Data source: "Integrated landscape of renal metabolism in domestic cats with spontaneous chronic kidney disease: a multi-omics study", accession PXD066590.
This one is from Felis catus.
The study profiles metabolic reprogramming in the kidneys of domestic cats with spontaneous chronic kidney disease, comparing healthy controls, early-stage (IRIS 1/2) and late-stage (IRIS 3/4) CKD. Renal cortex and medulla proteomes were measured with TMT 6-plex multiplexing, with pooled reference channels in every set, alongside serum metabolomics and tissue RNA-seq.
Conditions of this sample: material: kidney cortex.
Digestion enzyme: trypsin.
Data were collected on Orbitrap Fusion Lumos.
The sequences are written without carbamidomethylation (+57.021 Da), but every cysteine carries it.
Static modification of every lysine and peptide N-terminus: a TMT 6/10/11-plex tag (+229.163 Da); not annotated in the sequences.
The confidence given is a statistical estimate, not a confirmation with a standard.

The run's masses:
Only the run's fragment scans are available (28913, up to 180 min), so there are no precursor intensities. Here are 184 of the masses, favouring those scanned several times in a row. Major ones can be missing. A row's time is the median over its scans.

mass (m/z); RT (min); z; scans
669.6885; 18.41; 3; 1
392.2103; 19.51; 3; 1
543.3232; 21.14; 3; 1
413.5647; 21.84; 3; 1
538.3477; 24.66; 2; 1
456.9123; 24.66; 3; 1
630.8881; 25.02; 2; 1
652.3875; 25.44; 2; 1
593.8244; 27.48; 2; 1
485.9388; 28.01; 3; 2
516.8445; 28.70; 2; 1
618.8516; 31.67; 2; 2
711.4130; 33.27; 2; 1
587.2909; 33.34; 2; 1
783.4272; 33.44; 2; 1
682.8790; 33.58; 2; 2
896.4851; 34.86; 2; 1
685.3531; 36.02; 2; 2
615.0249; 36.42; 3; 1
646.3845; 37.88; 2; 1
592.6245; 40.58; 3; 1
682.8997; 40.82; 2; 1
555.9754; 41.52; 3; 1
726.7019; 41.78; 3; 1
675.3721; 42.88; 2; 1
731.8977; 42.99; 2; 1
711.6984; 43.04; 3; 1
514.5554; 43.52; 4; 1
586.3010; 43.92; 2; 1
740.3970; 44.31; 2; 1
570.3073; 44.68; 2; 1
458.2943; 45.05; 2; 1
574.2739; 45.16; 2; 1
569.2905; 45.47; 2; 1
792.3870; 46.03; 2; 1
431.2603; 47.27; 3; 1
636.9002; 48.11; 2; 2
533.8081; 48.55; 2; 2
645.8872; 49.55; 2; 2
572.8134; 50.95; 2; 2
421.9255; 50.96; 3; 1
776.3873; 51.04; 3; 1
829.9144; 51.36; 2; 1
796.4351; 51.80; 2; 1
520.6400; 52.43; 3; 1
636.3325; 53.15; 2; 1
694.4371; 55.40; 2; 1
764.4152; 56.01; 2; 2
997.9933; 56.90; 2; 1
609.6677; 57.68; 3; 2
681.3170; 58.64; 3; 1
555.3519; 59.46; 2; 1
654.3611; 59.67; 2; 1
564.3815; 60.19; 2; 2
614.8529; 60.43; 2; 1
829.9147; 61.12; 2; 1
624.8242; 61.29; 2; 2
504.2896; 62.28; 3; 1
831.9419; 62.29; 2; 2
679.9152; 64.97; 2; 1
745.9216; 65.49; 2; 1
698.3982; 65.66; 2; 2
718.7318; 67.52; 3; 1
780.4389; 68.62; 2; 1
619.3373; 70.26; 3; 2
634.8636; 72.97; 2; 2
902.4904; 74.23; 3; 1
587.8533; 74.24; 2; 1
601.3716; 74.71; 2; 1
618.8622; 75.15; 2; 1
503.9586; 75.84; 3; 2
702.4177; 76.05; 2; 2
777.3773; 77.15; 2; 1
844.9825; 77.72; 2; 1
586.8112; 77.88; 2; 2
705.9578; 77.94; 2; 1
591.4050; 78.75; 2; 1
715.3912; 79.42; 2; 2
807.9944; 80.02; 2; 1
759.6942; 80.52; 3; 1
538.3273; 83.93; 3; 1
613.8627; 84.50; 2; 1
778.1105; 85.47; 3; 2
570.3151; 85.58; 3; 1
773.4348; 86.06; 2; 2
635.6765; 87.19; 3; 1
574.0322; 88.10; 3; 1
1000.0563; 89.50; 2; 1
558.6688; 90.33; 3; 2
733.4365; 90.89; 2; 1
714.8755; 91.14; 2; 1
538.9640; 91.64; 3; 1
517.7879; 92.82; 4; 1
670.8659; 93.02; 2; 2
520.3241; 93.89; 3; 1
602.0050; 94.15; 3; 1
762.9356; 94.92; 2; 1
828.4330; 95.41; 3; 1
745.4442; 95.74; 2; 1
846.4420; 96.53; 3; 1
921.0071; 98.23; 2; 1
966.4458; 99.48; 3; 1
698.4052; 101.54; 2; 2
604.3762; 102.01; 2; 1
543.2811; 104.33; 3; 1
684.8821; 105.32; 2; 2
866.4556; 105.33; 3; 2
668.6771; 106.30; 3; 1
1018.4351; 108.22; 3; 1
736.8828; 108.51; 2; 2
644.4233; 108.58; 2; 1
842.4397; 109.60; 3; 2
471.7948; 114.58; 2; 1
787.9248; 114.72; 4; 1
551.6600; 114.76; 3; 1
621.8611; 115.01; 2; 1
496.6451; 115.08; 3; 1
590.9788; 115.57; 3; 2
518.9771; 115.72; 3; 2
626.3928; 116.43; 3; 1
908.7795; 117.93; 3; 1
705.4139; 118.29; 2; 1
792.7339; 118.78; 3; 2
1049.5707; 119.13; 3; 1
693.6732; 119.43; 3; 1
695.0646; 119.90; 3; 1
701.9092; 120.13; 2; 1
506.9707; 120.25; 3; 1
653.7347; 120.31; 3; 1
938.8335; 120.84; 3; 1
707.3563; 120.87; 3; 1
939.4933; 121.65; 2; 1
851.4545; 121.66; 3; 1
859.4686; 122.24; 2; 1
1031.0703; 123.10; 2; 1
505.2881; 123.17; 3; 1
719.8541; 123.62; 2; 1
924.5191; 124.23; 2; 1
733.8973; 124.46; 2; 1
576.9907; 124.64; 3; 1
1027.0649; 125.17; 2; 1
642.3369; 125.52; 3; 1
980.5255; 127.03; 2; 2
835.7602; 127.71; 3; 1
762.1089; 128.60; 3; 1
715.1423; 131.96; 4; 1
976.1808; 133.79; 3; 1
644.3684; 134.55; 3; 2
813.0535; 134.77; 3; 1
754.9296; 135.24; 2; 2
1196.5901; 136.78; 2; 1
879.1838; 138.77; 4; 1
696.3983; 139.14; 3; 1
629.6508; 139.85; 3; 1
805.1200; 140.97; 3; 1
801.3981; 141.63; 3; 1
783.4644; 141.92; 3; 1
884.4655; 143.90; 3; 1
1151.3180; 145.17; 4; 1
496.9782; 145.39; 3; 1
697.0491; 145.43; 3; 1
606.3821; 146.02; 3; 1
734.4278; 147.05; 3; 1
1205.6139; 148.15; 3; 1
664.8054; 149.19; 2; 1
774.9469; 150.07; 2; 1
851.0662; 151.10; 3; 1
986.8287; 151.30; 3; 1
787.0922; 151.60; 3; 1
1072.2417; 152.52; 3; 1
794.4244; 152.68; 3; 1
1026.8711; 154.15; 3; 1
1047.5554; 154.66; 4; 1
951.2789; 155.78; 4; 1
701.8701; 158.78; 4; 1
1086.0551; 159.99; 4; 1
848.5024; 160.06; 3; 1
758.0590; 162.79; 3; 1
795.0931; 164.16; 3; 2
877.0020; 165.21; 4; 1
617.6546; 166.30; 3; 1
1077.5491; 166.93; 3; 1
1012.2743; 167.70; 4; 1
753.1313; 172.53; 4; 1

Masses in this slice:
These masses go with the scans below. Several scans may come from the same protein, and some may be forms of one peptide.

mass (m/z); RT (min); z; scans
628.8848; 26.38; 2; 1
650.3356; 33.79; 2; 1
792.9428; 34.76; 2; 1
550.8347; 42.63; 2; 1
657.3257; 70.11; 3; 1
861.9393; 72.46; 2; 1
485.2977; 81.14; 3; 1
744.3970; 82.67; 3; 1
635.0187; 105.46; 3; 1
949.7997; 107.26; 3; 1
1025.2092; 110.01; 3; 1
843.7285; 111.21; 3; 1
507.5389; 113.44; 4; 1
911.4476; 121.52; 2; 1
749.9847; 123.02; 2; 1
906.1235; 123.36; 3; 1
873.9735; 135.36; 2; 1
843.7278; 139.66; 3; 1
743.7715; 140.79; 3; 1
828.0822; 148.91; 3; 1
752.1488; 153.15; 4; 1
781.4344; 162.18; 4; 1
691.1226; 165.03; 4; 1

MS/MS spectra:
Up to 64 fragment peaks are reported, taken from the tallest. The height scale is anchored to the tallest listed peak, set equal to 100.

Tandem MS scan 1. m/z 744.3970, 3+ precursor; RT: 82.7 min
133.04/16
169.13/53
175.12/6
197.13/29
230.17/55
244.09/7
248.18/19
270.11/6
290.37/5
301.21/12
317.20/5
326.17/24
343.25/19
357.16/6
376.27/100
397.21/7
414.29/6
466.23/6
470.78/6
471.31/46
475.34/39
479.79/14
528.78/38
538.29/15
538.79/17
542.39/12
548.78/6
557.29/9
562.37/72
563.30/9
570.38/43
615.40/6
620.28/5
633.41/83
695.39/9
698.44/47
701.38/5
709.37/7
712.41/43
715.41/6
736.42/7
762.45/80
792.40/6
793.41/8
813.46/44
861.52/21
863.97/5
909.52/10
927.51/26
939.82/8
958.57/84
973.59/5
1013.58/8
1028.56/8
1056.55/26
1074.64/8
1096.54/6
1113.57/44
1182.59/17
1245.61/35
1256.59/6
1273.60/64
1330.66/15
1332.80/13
Identified fragments: 376.27 [y1+ +K], 475.34 [y2+ +V], 562.37 [y3+ +S], 633.41 [y4+ +A], 762.45 [y5+ +E], 861.52 [y6+ +V], 958.57 [y7+ +P], 479.79 [y7++], 343.25 [b1+ +I], 471.31 [b2+ +Q], 570.38 [b3+ +V], 698.44 [b4+ +Q], 813.46 [b5+ +D], 927.51 [b6+ +N], 1056.55 [b7+ +E], 1113.57 [b8+ +G], 1273.60 [b9+ +C], 615.40 [y4-H2O+], 470.78 [y7-H2O++], 1096.54 [b8-NH3+], 1256.59 [b9-NH3+], 542.39 [a3+], 1028.56 [a7+], 1245.61 [a9+], 169.13 [internal PV-CO], 197.13 [internal PV], 244.09 [internal QD], 326.17 [internal PVE], 357.16 [internal CPV], 397.21 [internal PVEA], 133.04 [imm C(cam)], 230.17 [intact tag]
Rank 1: IQVQDNEGCPVEASVK [high]

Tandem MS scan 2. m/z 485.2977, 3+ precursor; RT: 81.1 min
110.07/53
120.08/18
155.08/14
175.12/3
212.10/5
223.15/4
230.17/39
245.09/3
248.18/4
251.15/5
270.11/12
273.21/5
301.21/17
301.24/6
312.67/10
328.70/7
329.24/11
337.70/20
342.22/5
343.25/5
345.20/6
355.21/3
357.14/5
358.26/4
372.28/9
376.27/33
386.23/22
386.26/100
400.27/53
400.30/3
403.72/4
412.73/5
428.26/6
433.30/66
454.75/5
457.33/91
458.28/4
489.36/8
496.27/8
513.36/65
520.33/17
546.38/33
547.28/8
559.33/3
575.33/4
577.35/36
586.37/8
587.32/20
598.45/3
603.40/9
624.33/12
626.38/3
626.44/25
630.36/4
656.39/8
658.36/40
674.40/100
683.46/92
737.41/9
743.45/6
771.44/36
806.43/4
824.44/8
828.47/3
Identified fragments: 376.27 [y1+ +K], 433.30 [y2+ +G], 546.38 [y3+ +L], 342.22 [y4++ +H], 345.20 [b1+ +D], 458.28 [b2+ +I], 587.32 [b3+ +E], 658.36 [b4+ +A], 771.44 [b5+ +L], 454.75 [b6++ +H], 358.26 [y1-H2O+], 559.33 [a3+], 630.36 [a4+], 743.45 [a5+], 110.07 [imm H], 230.17 [intact tag]
Rank 1: DIEALHLGK [high]

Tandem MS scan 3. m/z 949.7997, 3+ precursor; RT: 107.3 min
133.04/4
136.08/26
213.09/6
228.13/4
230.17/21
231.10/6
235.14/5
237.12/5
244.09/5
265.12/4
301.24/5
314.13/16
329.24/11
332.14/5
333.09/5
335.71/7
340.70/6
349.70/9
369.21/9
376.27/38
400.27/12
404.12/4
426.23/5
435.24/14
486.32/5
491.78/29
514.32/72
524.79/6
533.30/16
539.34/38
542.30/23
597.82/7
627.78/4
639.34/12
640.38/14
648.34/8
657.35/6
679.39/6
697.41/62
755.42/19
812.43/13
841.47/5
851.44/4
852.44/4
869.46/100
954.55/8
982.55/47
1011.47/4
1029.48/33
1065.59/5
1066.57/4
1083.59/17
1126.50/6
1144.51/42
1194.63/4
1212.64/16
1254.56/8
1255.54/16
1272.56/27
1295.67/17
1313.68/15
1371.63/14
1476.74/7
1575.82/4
Identified fragments: 376.27 [y1+ +K], 539.34 [y2+ +Y], 640.38 [y3+ +T], 697.41 [y4+ +G], 812.43 [y5+ +D], 1029.48 [y7+ +CG], 1144.51 [y8+ +D], 1272.56 [y9+ +Q], 1371.63 [y10+ +V], 329.24 [b1+ +V], 400.27 [b2+ +A], 514.32 [b3+ +N], 755.42 [b6+ +PSG], 869.46 [b7+ +N], 982.55 [b8+ +L], 1083.59 [b9+ +T], 1212.64 [b10+ +E], 1313.68 [b11+ +T], 1476.74 [b12+ +Y], 1575.82 [b13+ +V], 679.39 [y4-H2O+], 1011.47 [y7-H2O+], 1126.50 [y8-H2O+], 1254.56 [y9-H2O+], 1255.54 [y9-NH3+], 627.78 [y9-H2O++], 852.44 [b7-NH3+], 1065.59 [b9-H2O+], 1066.57 [b9-NH3+], 1194.63 [b10-H2O+], 1295.67 [b11-H2O+], 301.24 [a1+], 486.32 [a3+], 841.47 [a7+], 954.55 [a8+], 213.09 [internal TE-H2O], 228.13 [internal NL], 231.10 [internal TE], 237.12 [internal TY-CO], 244.09 [internal QD], 265.12 [internal TY], 314.13 [internal TET-H2O], 332.14 [internal TET], 333.09 [internal DCG], 404.12 [internal QDC], 133.04 [imm C(cam)], 136.08 [imm Y], 230.17 [intact tag]
Rank 1: VANPSGNLTETYVQDCGDGTYK [high]

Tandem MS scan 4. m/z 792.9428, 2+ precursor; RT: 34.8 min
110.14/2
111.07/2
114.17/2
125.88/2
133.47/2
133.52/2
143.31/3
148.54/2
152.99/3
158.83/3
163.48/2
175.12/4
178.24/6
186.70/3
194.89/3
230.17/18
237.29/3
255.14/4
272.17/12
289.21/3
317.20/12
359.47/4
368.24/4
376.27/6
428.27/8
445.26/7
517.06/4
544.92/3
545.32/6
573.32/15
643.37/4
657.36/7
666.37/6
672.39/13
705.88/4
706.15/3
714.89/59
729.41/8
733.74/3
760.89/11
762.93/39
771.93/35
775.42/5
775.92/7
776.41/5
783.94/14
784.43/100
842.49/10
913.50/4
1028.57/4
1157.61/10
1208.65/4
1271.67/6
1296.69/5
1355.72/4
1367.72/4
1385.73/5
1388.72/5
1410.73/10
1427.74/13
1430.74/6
Identified fragments: 175.12 [y1+ +R], 272.17 [y2+ +P], 428.27 [y3+ +R], 913.50 [y7+], 317.20 [b1+ +S], 445.26 [b2+ +Q], 573.32 [b3+ +Q], 672.39 [b4+ +V], 729.41 [b5+ +G], 842.49 [b6+ +L], 1028.57 [b7+ +W], 1157.61 [b8+ +E], 657.36 [b9++ +R], 705.88 [b10++ +P], 255.14 [y2-NH3+], 1296.69 [b9-NH3+], 289.21 [a1+], 545.32 [a3+], 783.94 [precursor-H2O++], 784.43 [precursor-NH3++], 230.17 [intact tag]
Rank 1: SQQVGLWERPR [high]

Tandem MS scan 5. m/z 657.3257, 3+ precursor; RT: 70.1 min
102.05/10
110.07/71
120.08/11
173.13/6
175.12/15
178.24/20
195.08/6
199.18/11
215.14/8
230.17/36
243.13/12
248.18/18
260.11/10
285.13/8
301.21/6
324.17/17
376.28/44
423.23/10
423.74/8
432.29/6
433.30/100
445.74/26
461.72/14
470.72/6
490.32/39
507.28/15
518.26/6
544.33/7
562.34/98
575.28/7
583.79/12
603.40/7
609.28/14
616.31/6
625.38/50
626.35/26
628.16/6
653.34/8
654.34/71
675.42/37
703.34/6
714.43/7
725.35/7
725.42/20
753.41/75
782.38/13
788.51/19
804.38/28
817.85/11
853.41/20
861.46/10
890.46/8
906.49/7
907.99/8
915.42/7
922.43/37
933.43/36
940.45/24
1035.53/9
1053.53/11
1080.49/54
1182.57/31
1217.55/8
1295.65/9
Identified fragments: 175.12 [y1+ +R], 575.28 [y5+], 703.34 [y6+ +Q], 804.38 [y7+ +T], 933.43 [y8+ +E], 1080.49 [y9+ +F], 1217.55 [y10+ +H], 609.28 [y10++], 507.28 [b3+ +GYG], 654.34 [b4+ +F], 753.41 [b5+ +V], 890.46 [b6+ +H], 445.74 [b6++], 583.79 [b8++ +FE], 915.42 [y8-H2O+], 626.35 [a4+], 725.42 [a5+], 102.05 [imm E], 110.07 [imm H], 120.08 [imm F], 230.17 [intact tag]
Rank 1: GYGFVHFETQEAAER [high]

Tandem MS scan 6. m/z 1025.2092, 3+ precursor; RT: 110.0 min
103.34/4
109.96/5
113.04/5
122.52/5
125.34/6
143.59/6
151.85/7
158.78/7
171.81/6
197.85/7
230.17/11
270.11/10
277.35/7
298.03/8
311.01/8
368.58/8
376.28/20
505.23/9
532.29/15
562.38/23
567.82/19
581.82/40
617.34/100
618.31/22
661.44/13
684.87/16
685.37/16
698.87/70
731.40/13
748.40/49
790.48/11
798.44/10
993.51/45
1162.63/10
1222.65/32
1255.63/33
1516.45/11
Identified fragments: 376.28 [y1+ +K], 562.38 [y3+ +SV], 661.44 [y4+ +V], 790.48 [y5+ +E], 1222.65 [y9+], 532.29 [b6++], 1162.63 [b7+ +V], 581.82 [b7++], 617.34 [b8++ +A], 698.87 [b9++ +Y], 748.40 [b10++ +V], 270.11 [internal PGD], 230.17 [intact tag]
Rank 1: KDGSCGVAYVVQEPGDYEVSVK [fairly high]

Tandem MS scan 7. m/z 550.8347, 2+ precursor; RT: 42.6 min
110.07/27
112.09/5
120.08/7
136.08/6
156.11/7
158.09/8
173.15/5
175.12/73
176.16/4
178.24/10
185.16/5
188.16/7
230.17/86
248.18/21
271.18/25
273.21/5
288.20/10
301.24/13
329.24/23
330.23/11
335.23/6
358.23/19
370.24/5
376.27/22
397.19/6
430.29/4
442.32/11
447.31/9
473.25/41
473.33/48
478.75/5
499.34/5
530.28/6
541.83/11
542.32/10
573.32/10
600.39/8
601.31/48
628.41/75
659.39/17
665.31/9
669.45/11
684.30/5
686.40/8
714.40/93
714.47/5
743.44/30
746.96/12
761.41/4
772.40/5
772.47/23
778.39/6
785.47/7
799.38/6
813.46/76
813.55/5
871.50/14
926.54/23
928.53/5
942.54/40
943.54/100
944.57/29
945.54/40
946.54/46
Identified fragments: 175.12 [y1+ +R], 288.20 [y2+ +L], 628.41 [y6+], 743.44 [y7+ +D], 358.23 [b1+ +Q], 473.25 [b2+ +D], 530.28 [b3+ +G], 601.31 [b4+ +A], 714.40 [b5+ +L], 813.46 [b6+ +V], 926.54 [b7+ +L], 158.09 [y1-NH3+], 271.18 [y2-NH3+], 370.24 [y3-NH3+], 330.23 [a1+], 573.32 [a4+], 686.40 [a5+], 785.47 [a6+], 541.83 [precursor-H2O++], 542.32 [precursor-NH3++], 112.09 [imm R-NH3], 230.17 [intact tag]
Rank 1: QDGALVLR [high]

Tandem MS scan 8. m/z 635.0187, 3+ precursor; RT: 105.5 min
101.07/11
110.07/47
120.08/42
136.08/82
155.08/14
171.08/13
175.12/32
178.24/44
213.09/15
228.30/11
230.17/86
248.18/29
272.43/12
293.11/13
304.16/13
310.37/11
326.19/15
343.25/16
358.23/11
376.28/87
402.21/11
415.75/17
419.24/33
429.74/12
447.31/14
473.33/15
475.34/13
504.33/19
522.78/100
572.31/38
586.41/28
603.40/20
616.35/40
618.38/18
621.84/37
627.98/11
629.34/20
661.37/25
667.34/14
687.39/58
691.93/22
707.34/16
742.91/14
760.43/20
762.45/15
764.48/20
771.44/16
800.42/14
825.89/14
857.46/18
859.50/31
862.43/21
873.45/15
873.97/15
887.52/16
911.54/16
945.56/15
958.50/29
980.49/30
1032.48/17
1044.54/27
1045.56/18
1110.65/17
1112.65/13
Identified fragments: 175.12 [y1+ +R], 419.24 [y3+ +PF], 661.37 [y5+ +LE], 760.43 [y6+ +V], 859.50 [y7+ +V], 1045.56 [y9+ +AD], 429.74 [b5++], 1044.54 [b7+ +AD], 522.78 [b7++], 572.31 [b8++ +V], 621.84 [b9++ +V], 742.91 [b11++ +LE], 402.21 [y3-NH3+], 629.34 [precursor-NH3+++], 101.07 [imm Q], 120.08 [imm F], 230.17 [intact tag]
Rank 1: RLCAQADVVLEPFR [fairly high]

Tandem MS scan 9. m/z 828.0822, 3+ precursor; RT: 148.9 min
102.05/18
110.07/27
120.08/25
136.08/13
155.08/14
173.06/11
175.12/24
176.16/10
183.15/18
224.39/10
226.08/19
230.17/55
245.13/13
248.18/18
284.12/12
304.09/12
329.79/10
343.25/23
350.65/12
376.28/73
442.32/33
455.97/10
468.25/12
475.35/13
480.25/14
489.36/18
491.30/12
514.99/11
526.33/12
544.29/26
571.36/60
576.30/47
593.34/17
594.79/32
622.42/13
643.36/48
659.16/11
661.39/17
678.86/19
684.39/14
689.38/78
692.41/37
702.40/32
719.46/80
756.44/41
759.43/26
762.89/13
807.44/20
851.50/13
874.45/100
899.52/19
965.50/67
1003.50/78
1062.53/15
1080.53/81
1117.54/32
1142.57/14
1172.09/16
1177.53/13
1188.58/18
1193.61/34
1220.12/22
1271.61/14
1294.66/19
Identified fragments: 175.12 [y1+ +R], 480.25 [y4+ +FTG], 593.34 [y5+ +L], 692.41 [y6+ +V], 807.44 [y7+ +D], 965.50 [y9+ +GT], 1080.53 [y10+ +D], 1193.61 [y11+ +L], 1294.66 [y12+ +T], 343.25 [b1+ +I], 442.32 [b2+ +V], 571.36 [b3+ +E], 702.40 [b4+ +M], 759.43 [b5+ +G], 874.45 [b6+ +D], 1003.50 [b7+ +E], 1117.54 [b8+ +N], 1188.58 [b9+ +A], 1062.53 [y10-H2O+], 684.39 [b4-H2O+], 1271.61 [b10-H2O+], 173.06 [internal GD], 304.09 [internal MGD], 102.05 [imm E], 120.08 [imm F], 230.17 [intact tag]
Rank 1: IVEMGDENATLDGTDVLFTGR [high]

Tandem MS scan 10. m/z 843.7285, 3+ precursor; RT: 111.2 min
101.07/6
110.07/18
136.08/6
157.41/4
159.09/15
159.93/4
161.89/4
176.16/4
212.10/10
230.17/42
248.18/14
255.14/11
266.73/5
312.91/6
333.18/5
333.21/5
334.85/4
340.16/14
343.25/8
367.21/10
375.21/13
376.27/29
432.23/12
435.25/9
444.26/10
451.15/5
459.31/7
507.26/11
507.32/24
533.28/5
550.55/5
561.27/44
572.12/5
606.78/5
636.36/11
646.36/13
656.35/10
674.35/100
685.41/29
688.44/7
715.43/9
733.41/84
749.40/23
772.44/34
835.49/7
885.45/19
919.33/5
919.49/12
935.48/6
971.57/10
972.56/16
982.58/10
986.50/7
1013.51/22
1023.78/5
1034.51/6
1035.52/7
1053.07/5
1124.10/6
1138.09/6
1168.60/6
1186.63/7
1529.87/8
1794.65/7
Identified fragments: 376.27 [y1+ +K], 507.32 [y2+ +M], 636.36 [y3+ +E], 733.41 [y4+ +P], 367.21 [y4++], 919.49 [y5+ +W], 1034.51 [y6+ +D], 432.23 [b2+ +SD], 561.27 [b3+ +E], 674.35 [b4+ +L], 885.45 [b6+ +PN], 1013.51 [b7+ +Q], 656.35 [b4-H2O+], 533.28 [a3+], 646.36 [a4+], 212.10 [internal PN], 340.16 [internal PNQ], 451.15 [internal SM(ox)TD], 101.07 [imm Q], 159.09 [imm W], 230.17 [intact tag], 1035.52 [y6+ 13C]
Rank 1: SDELPNQM(ox)SM(ox)TDWPEMK [high]

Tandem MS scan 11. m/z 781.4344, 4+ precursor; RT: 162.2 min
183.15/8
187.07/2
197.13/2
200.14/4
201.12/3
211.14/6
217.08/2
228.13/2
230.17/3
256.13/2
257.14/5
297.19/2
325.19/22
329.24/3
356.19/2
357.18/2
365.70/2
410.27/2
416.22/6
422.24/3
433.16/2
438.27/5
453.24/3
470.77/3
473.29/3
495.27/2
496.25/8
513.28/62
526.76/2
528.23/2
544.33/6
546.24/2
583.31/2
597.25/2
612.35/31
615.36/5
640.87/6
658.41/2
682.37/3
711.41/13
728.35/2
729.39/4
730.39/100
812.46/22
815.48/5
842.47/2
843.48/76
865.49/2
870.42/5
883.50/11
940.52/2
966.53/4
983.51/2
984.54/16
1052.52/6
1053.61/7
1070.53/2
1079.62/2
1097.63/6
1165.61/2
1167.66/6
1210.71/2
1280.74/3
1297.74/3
Identified fragments: 416.22 [y4+], 513.28 [y5+ +P], 257.14 [y5++], 612.35 [y6+ +V], 711.41 [y7+ +V], 812.46 [y8+ +T], 883.50 [y9+ +A], 984.54 [y10+ +T], 1097.63 [y11+ +L], 1210.71 [y12+ +L], 1297.74 [y13+ +S], 329.24 [b1+ +V], 473.29 [b3+ +GS], 544.33 [b4+ +A], 615.36 [b5+ +A], 730.39 [b6+ +D], 843.48 [b7+ +I], 940.52 [b8+ +P], 1053.61 [b9+ +I], 1167.66 [b10+ +N], 1280.74 [b11+ +I], 495.27 [y5-H2O+], 496.25 [y5-NH3+], 865.49 [y9-H2O+], 966.53 [y10-H2O+], 1079.62 [y11-H2O+], 815.48 [a7+], 183.15 [internal IP-CO], 187.07 [internal AD], 197.13 [internal VP], 200.14 [internal IN-CO], 201.12 [internal IS], 211.14 [internal IP], 217.08 [internal SE], 228.13 [internal IN], 325.19 [internal PIN], 433.16 [internal SETD], 438.27 [internal IPIN], 230.17 [intact tag]
Rank 1: VGSAADIPINISETDLSLLTATVVPPSGR [high]

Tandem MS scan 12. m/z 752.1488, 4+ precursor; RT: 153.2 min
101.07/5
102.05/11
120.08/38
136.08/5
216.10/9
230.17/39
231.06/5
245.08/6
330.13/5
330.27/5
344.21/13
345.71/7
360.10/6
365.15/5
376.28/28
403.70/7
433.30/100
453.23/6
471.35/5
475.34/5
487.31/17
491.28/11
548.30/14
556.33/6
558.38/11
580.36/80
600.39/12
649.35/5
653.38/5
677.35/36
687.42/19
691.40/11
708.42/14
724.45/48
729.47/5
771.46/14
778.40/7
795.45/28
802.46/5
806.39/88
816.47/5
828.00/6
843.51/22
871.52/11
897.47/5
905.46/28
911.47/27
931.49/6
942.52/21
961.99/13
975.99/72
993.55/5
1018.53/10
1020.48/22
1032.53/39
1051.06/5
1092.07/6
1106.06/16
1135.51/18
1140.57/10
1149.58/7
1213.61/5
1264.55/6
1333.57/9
Identified fragments: 376.28 [y1+ +K], 433.30 [y2+ +G], 580.36 [y3+ +F], 708.42 [y4+ +Q], 795.45 [y5+ +S], 942.52 [y6+ +F], 771.46 [y9++ +KEL], 828.00 [y10++ +L], 871.52 [y11++ +S], 993.55 [y13++ +DE], 1051.06 [y14++ +D], 344.21 [b1+ +N], 491.28 [b2+ +F], 548.30 [b3+ +G], 677.35 [b4+ +E], 806.39 [b5+ +E], 905.46 [b6+ +V], 1020.48 [b7+ +D], 1135.51 [b8+ +D], 1264.55 [b9+ +E], 911.47 [b12++ +SLK], 975.99 [b13++ +E], 1032.53 [b14++ +L], 1106.06 [b15++ +F], 1149.58 [b16++ +S], 1213.61 [b17++ +Q], 691.40 [y4-NH3+], 1333.57 [b10-H2O+], 1140.57 [b16-H2O++], 649.35 [a4+], 778.40 [a5+], 216.10 [internal SQ], 231.06 [internal DD], 245.08 [internal DE], 330.13 [internal VDD], 360.10 [internal DDE], 471.35 [internal LK], 487.31 [internal KE], 558.38 [internal SLK], 600.39 [internal LKE], 687.42 [internal ESLK], 101.07 [imm Q], 102.05 [imm E], 120.08 [imm F], 230.17 [intact tag]
Rank 1: NFGEEVDDESLKELFSQFGK [high]

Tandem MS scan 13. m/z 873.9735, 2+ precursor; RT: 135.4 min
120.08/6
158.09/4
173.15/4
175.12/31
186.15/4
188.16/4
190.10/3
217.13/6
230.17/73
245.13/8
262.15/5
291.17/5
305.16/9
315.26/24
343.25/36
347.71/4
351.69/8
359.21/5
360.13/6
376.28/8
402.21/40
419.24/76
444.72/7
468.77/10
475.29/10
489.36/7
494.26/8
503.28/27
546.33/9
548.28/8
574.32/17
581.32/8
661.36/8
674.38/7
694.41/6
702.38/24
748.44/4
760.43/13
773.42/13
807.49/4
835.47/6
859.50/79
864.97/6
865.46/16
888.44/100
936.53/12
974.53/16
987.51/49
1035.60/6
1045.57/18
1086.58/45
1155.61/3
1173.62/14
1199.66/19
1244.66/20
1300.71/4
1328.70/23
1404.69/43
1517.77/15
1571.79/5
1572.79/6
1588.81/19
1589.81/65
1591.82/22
Relative to scan 8, this peptide measures about 156.10 Da lighter. The peaks in common include scan 8's y1+, y3+, y5+, y6+, y7+ and y9+. Moved by the same mass: that scan's b7+ to 888.44 (b6+ here).
Identified fragments: 175.12 [y1+ +R], 419.24 [y3+ +PF], 548.28 [y4+ +E], 661.36 [y5+ +L], 760.43 [y6+ +V], 859.50 [y7+ +V], 974.53 [y8+ +D], 1045.57 [y9+ +A], 1173.62 [y10+ +Q], 1244.66 [y11+ +A], 1404.69 [y12+ +C], 343.25 [b1+ +L], 503.28 [b2+ +C], 574.32 [b3+ +A], 702.38 [b4+ +Q], 773.42 [b5+ +A], 888.44 [b6+ +D], 987.51 [b7+ +V], 1086.58 [b8+ +V], 1199.66 [b9+ +L], 1328.70 [b10+ +E], 158.09 [y1-NH3+], 305.16 [y2-NH3+], 402.21 [y3-NH3+], 1155.61 [y10-H2O+], 315.26 [a1+], 475.29 [a2+], 546.33 [a3+], 674.38 [a4+], 1300.71 [a10+], 864.97 [precursor-H2O++], 865.46 [precursor-NH3++], 217.13 [internal PF-CO], 245.13 [internal PF], 360.13 [internal CAQ], 120.08 [imm F], 230.17 [intact tag]
Rank 1: LCAQADVVLEPFR [high]

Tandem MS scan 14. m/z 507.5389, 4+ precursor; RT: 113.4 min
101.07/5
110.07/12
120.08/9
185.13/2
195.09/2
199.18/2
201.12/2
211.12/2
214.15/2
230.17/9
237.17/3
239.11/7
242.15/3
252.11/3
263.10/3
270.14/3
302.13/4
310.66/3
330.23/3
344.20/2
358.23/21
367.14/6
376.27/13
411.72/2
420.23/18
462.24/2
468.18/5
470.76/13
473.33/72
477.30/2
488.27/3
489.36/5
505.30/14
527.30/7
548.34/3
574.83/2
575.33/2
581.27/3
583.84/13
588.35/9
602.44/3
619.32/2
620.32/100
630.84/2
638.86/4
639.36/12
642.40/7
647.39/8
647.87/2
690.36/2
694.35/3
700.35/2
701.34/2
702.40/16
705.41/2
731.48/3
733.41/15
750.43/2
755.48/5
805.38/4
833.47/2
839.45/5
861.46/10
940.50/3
Identified fragments: 376.27 [y1+ +K], 473.33 [y2+ +P], 237.17 [y2++], 588.35 [y3+ +D], 702.40 [y4+ +N], 839.45 [y5+ +H], 420.23 [y5++], 940.50 [y6+ +T], 470.76 [y6++], 527.30 [y7++ +L], 583.84 [y8++ +L], 647.87 [y9++ +Q], 358.23 [b1+ +Q], 505.30 [b2+ +F], 620.32 [b3+ +D], 733.41 [b4+ +I], 861.46 [b5+ +Q], 411.72 [y5-NH3++], 462.24 [y6-NH3++], 574.83 [y8-H2O++], 575.33 [y8-NH3++], 638.86 [y9-H2O++], 639.36 [y9-NH3++], 488.27 [b2-NH3+], 330.23 [a1+], 477.30 [a2+], 705.41 [a4+], 833.47 [a5+], 211.12 [internal TH-CO], 214.15 [internal IQ-CO], 239.11 [internal TH], 242.15 [internal IQ], 252.11 [internal HN], 263.10 [internal FD], 367.14 [internal HND], 468.18 [internal THND], 101.07 [imm Q], 110.07 [imm H], 120.08 [imm F], 230.17 [intact tag]
Rank 1: QFDIQLLTHNDPK [high]

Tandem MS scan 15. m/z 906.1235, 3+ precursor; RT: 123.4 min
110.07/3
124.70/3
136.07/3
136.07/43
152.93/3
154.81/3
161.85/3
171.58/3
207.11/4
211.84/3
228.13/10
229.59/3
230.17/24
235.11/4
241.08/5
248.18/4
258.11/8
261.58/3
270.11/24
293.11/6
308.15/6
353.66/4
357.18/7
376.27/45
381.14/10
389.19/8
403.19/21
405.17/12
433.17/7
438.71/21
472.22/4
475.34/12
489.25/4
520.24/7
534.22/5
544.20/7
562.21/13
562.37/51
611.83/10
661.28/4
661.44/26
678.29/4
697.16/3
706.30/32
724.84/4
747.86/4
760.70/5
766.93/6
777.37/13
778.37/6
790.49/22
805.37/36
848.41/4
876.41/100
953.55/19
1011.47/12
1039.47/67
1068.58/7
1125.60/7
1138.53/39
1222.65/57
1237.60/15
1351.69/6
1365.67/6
Relative to scan 6, this peptide measures about 357.26 Da lighter. Shared peaks include that scan's y1+, y3+, y4+, y5+ and y9+. Moved by the same mass: that scan's b7+ to 805.37 (b6+ here).
Identified fragments: 376.27 [y1+ +K], 475.34 [y2+ +V], 562.37 [y3+ +S], 661.44 [y4+ +V], 790.49 [y5+ +E], 953.55 [y6+ +Y], 1068.58 [y7+ +D], 1125.60 [y8+ +G], 1222.65 [y9+ +P], 611.83 [y9++], 1351.69 [y10+ +E], 489.25 [b3+ +DGS], 706.30 [b5+ +CG], 805.37 [b6+ +V], 876.41 [b7+ +A], 1039.47 [b8+ +Y], 1138.53 [b9+ +V], 1237.60 [b10+ +V], 1365.67 [b11+ +Q], 777.37 [a6+], 848.41 [a7+], 1011.47 [a8+], 207.11 [internal AY-CO], 228.13 [internal VQ], 235.11 [internal AY], 258.11 [internal QE], 270.11 [internal PGD], 293.11 [internal YE], 357.18 [internal VQE], 433.17 [internal PGDY], 562.21 [internal PGDYE], 661.28 [internal PGDYEV], 136.07 [imm Y], 230.17 [intact tag]
Rank 1: DGSCGVAYVVQEPGDYEVSVK [high]

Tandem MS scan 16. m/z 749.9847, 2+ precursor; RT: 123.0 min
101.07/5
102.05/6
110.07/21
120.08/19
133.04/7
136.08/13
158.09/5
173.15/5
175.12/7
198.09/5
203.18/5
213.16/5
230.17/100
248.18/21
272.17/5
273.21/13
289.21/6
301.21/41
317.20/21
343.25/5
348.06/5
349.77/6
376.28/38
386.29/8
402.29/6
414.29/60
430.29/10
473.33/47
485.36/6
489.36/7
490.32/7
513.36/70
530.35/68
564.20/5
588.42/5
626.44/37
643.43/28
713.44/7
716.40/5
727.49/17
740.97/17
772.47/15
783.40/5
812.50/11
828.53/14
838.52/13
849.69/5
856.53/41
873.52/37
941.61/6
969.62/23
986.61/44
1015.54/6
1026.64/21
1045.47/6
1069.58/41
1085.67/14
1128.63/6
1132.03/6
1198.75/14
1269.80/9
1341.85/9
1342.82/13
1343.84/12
Identified fragments: 376.28 [y1+ +K], 473.33 [y2+ +P], 530.35 [y3+ +G], 643.43 [y4+ +I], 772.47 [y5+ +E], 873.52 [y6+ +T], 986.61 [y7+ +L], 1085.67 [y8+ +V], 1198.75 [y9+ +L], 301.21 [b1+ +A], 414.29 [b2+ +L], 513.36 [b3+ +V], 626.44 [b4+ +L], 727.49 [b5+ +T], 856.53 [b6+ +E], 969.62 [b7+ +I], 1026.64 [b8+ +G], 838.52 [b6-H2O+], 273.21 [a1+], 386.29 [a2+], 485.36 [a3+], 828.53 [a6+], 740.97 [precursor-H2O++], 213.16 [internal LV], 102.05 [imm E], 230.17 [intact tag]
Rank 1: ALVLTEIGPK [high]

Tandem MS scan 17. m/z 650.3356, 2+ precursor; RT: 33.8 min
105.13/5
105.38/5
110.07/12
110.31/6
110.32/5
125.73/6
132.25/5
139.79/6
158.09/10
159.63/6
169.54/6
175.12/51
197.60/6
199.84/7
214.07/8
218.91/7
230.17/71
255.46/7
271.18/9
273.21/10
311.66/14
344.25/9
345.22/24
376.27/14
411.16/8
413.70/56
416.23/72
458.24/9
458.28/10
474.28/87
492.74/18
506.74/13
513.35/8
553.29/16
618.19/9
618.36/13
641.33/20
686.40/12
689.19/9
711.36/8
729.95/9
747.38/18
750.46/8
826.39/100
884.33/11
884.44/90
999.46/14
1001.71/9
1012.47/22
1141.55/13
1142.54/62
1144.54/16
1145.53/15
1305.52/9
Identified fragments: 175.12 [y1+ +R], 474.28 [y3+ +WL], 747.38 [y6+ +SAD], 884.44 [y7+ +H], 999.46 [y8+ +D], 416.23 [b2+ +AD], 553.29 [b3+ +H], 711.36 [b5+ +SA], 826.39 [b6+ +D], 413.70 [b6++], 1012.47 [b7+ +W], 506.74 [b7++], 158.09 [y1-NH3+], 271.18 [y2-NH3+], 311.66 [b4-H2O++], 273.21 [a1+], 641.33 [precursor-H2O++], 411.16 [internal DHSA], 110.07 [imm H], 230.17 [intact tag]
Rank 1: ADHSADWLR [high]

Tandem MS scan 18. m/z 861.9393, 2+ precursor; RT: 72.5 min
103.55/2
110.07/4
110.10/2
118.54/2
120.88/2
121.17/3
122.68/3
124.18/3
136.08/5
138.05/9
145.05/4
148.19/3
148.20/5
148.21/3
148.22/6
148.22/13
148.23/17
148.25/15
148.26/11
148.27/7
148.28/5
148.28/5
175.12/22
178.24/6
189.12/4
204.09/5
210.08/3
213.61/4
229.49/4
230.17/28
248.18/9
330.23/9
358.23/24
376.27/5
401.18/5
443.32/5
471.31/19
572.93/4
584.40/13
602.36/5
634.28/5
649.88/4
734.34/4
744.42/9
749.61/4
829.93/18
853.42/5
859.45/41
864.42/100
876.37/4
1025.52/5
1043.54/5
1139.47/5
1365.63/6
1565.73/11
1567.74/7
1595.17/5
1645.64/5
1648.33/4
Identified fragments: 175.12 [y1+ +R], 864.42 [y7+], 1139.47 [y9+ +CD], 358.23 [b1+ +Q], 471.31 [b2+ +L], 584.40 [b3+ +I], 744.42 [b4+ +C], 859.45 [b5+ +D], 1043.54 [b7+ +PS], 401.18 [y3-NH3+], 1025.52 [b7-H2O+], 330.23 [a1+], 443.32 [a2+], 853.42 [precursor-NH3++], 136.08 [imm Y], 230.17 [intact tag]
Rank 1: QLICDPSYVQDR [high]

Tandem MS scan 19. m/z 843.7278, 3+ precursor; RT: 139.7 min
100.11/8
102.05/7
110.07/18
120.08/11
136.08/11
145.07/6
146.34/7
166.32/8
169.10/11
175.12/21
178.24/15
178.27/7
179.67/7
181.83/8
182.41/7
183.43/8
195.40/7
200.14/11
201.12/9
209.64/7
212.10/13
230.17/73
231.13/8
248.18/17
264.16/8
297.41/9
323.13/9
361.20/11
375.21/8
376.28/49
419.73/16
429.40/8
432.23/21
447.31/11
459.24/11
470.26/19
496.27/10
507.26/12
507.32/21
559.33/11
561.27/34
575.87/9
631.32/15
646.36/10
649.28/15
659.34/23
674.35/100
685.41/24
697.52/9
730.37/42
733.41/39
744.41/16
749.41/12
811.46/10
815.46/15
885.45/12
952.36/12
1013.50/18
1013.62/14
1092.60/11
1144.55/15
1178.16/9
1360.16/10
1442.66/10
The same precursor as scan 10, but 28 min later. The peaks in common include scan 10's b2+, b3+, b4+, b6+, b7+, y1+, y2+ and y4+.
Identified fragments: 376.28 [y1+ +K], 507.32 [y2+ +M], 733.41 [y4+ +PE], 432.23 [b2+ +SD], 561.27 [b3+ +E], 674.35 [b4+ +L], 885.45 [b6+ +PN], 1013.50 [b7+ +Q], 646.36 [a4+], 102.05 [imm E], 230.17 [intact tag]
Rank 1: SDELPNQM(ox)SM(ox)TDWPEMK [medium]; SDELPNQMSM(ox)TDWPEM(ox)K [very low]

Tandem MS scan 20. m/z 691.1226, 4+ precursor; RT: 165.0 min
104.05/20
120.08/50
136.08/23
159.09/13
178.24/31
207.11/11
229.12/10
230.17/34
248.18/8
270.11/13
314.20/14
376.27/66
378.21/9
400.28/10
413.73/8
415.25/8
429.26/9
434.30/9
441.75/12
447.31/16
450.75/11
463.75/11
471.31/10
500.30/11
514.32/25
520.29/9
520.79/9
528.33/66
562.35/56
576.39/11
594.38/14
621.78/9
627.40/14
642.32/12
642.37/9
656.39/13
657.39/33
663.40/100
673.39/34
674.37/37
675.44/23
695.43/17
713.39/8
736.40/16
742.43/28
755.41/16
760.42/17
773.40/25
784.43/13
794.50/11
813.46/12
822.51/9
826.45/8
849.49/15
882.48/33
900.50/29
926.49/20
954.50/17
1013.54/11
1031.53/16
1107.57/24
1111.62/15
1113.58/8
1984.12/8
Identified fragments: 376.27 [y1+ +K], 562.35 [y2+ +W], 675.44 [y3+ +L], 822.51 [y4+ +F], 415.25 [b2+ +GQ], 514.32 [b3+ +V], 627.40 [b4+ +I], 742.43 [b5+ +D], 813.46 [b6+ +A], 900.50 [b7+ +S], 1031.53 [b8+ +M], 882.48 [b7-H2O+], 1113.58 [b9-NH3+], 104.05 [imm M], 120.08 [imm F], 136.08 [imm Y], 159.09 [imm W], 230.17 [intact tag]
Rank 1: GQVIDASMVEGTAYLSSFLWK as its M+1 isotope [high]

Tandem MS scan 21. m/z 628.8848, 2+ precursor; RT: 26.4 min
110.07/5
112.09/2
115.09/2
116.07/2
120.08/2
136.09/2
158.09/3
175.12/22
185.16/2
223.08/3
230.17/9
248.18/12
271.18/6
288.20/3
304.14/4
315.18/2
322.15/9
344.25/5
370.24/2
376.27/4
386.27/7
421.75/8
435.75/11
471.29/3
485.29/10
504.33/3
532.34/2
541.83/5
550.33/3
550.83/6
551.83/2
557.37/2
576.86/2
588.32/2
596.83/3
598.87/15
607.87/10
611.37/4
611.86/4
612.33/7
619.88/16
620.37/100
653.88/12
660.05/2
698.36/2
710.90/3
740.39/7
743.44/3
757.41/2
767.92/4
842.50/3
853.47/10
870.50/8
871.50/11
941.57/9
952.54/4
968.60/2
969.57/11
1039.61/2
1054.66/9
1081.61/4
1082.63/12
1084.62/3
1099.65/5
Relative to scan 7, this peptide measures about 156.10 Da heavier. Shared peaks include that scan's y1+, y2+ and y7+. Moved by the same mass: that scan's b4+ to 757.41 (b5+ here), b5+ to 870.50 (b6+ here), b6+ to 969.57 (b7+ here).
Identified fragments: 175.12 [y1+ +R], 288.20 [y2+ +L], 743.44 [y7+], 871.50 [y8+ +Q], 386.27 [b1+ +R], 757.41 [b5+], 870.50 [b6+ +L], 435.75 [b6++], 969.57 [b7+ +V], 485.29 [b7++], 541.83 [b8++ +L], 158.09 [y1-NH3+], 271.18 [y2-NH3+], 370.24 [y3-NH3+], 612.33 [b3-NH3+], 740.39 [b5-NH3+], 853.47 [b6-NH3+], 952.54 [b7-NH3+], 842.50 [a6+], 941.57 [a7+], 619.88 [precursor-H2O++], 620.37 [precursor-NH3++], 112.09 [imm R-NH3], 230.17 [intact tag]
Rank 1: RQDGALVLR [fairly high]

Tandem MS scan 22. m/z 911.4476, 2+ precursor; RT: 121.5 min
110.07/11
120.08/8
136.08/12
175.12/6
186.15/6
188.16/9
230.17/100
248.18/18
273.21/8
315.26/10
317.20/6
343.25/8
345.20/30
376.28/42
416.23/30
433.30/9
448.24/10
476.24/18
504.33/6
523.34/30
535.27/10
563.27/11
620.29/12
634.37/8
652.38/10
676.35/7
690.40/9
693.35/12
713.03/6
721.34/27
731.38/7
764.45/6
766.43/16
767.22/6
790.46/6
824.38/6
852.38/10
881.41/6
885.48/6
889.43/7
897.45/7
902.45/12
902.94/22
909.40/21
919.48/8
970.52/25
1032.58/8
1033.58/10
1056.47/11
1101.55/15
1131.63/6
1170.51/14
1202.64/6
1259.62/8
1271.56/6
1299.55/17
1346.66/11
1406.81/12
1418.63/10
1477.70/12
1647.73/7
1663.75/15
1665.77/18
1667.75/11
Identified fragments: 376.28 [y1+ +K], 523.34 [y2+ +F], 652.38 [y3+ +E], 766.43 [y4+ +N], 970.52 [y6+ +GF], 1101.55 [y7+ +M], 1259.62 [y9+ +GT], 1346.66 [y10+ +S], 1477.70 [y11+ +M], 345.20 [b1+ +D], 476.24 [b2+ +M], 563.27 [b3+ +S], 620.29 [b4+ +G], 721.34 [b5+ +T], 852.38 [b6+ +M], 909.40 [b7+ +G], 1056.47 [b8+ +F], 1170.51 [b9+ +N], 1299.55 [b10+ +E], 634.37 [y3-H2O+], 317.20 [a1+], 448.24 [a2+], 535.27 [a3+], 693.35 [a5+], 824.38 [a6+], 881.41 [a7+], 1271.56 [a10+], 902.45 [precursor-H2O++], 902.94 [precursor-NH3++], 120.08 [imm F], 230.17 [intact tag]
Rank 1: DMSGTMGFNEFK [high]

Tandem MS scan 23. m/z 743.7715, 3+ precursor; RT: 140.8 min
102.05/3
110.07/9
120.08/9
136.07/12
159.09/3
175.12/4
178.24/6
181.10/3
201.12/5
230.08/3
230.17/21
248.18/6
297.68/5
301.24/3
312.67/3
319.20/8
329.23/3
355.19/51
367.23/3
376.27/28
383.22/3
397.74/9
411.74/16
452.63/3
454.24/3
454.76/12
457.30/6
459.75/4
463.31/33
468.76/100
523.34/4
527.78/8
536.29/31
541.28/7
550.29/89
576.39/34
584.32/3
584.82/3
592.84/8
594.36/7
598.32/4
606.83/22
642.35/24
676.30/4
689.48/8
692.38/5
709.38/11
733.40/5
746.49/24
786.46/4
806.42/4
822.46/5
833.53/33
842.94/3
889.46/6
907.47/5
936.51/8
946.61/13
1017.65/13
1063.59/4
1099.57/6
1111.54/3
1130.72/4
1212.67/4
Identified fragments: 376.27 [y1+ +K], 463.31 [y2+ +S], 576.39 [y3+ +L], 689.48 [y4+ +I], 746.49 [y5+ +G], 833.53 [y6+ +S], 946.61 [y7+ +L], 1017.65 [y8+ +A], 1130.72 [y9+ +L], 329.23 [b1+ +V], 457.30 [b3+ +AG], 594.36 [b4+ +H], 297.68 [b4++], 709.38 [b5+ +D], 355.19 [b5++], 822.46 [b6+ +I], 411.74 [b6++], 936.51 [b7+ +N], 468.76 [b7++], 1099.57 [b8+ +Y], 550.29 [b8++], 606.83 [b9++ +L], 642.35 [b10++ +A], 459.75 [b7-H2O++], 541.28 [b8-H2O++], 598.32 [b9-NH3++], 733.40 [b12-H2O++], 301.24 [a1+], 201.12 [internal LS], 110.07 [imm H], 136.07 [imm Y], 230.17 [intact tag]
Rank 1: VAGHDINYLALSGILSK [high]

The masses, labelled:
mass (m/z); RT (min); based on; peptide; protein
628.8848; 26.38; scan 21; RQDGALVLR; SLC45A2
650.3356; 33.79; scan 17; ADHSADWLR; NUDT19
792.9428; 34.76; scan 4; SQQVGLWERPR; SLC45A2
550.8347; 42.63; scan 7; QDGALVLR; SLC45A2
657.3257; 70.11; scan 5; GYGFVHFETQEAAER; PABPC1
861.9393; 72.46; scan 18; QLICDPSYVQDR; GDI2
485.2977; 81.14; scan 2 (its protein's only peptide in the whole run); DIEALHLGK; PEX1 (rests on one peptide)
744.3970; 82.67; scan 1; IQVQDNEGCPVEASVK; FLNA
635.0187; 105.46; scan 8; RLCAQADVVLEPFR; SLC45A2
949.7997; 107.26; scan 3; VANPSGNLTETYVQDCGDGTYK; FLNA
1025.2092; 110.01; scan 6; KDGSCGVAYVVQEPGDYEVSVK; FLNA
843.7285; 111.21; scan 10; SDELPNQM(ox)SM(ox)TDWPEMK; SLC45A2
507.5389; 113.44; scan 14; QFDIQLLTHNDPK; DNTTIP2
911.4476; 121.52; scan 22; DMSGTMGFNEFK; SRI
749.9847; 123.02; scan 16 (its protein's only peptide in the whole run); ALVLTEIGPK; IMPA2 (rests on one peptide)
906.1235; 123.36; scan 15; DGSCGVAYVVQEPGDYEVSVK; FLNA
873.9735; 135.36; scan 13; LCAQADVVLEPFR; SLC45A2
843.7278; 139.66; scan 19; SDELPNQM(ox)SM(ox)TDWPEMK (site uncertain); SLC45A2
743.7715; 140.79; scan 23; VAGHDINYLALSGILSK; SLC45A2
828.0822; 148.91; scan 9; IVEMGDENATLDGTDVLFTGR; DDAH2
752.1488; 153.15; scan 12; NFGEEVDDESLKELFSQFGK; a variant or close relative of PABPC1
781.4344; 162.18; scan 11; VGSAADIPINISETDLSLLTATVVPPSGR; FLNA
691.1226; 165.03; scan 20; GQVIDASMVEGTAYLSSFLWK as its M+1 isotope; SLC45A2

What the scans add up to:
- Scans 1, 3, 6, 11 and 15: 5 peptides of Calponin-homology (CH) domain-containing protein (FLNA, A0ABI7VSR4). These scans cover residues 709-724, 1297-1318, 1965-1993 and 2289-2310 of its 2647 residues.
- Scans 4, 7, 8, 10, 13, 19, 20, 21 and 23: 8 peptides of Alpha-methylacyl-CoA racemase (SLC45A2, A0ABI7Y157). These scans cover residues 59-81, 119-135, 177-208 and 252-268 of its 362 residues.
- Scans 5 and 12: 2 peptides of Polyadenylate-binding protein (PABPC1, A0ABI7ZEA1) or of its close relatives.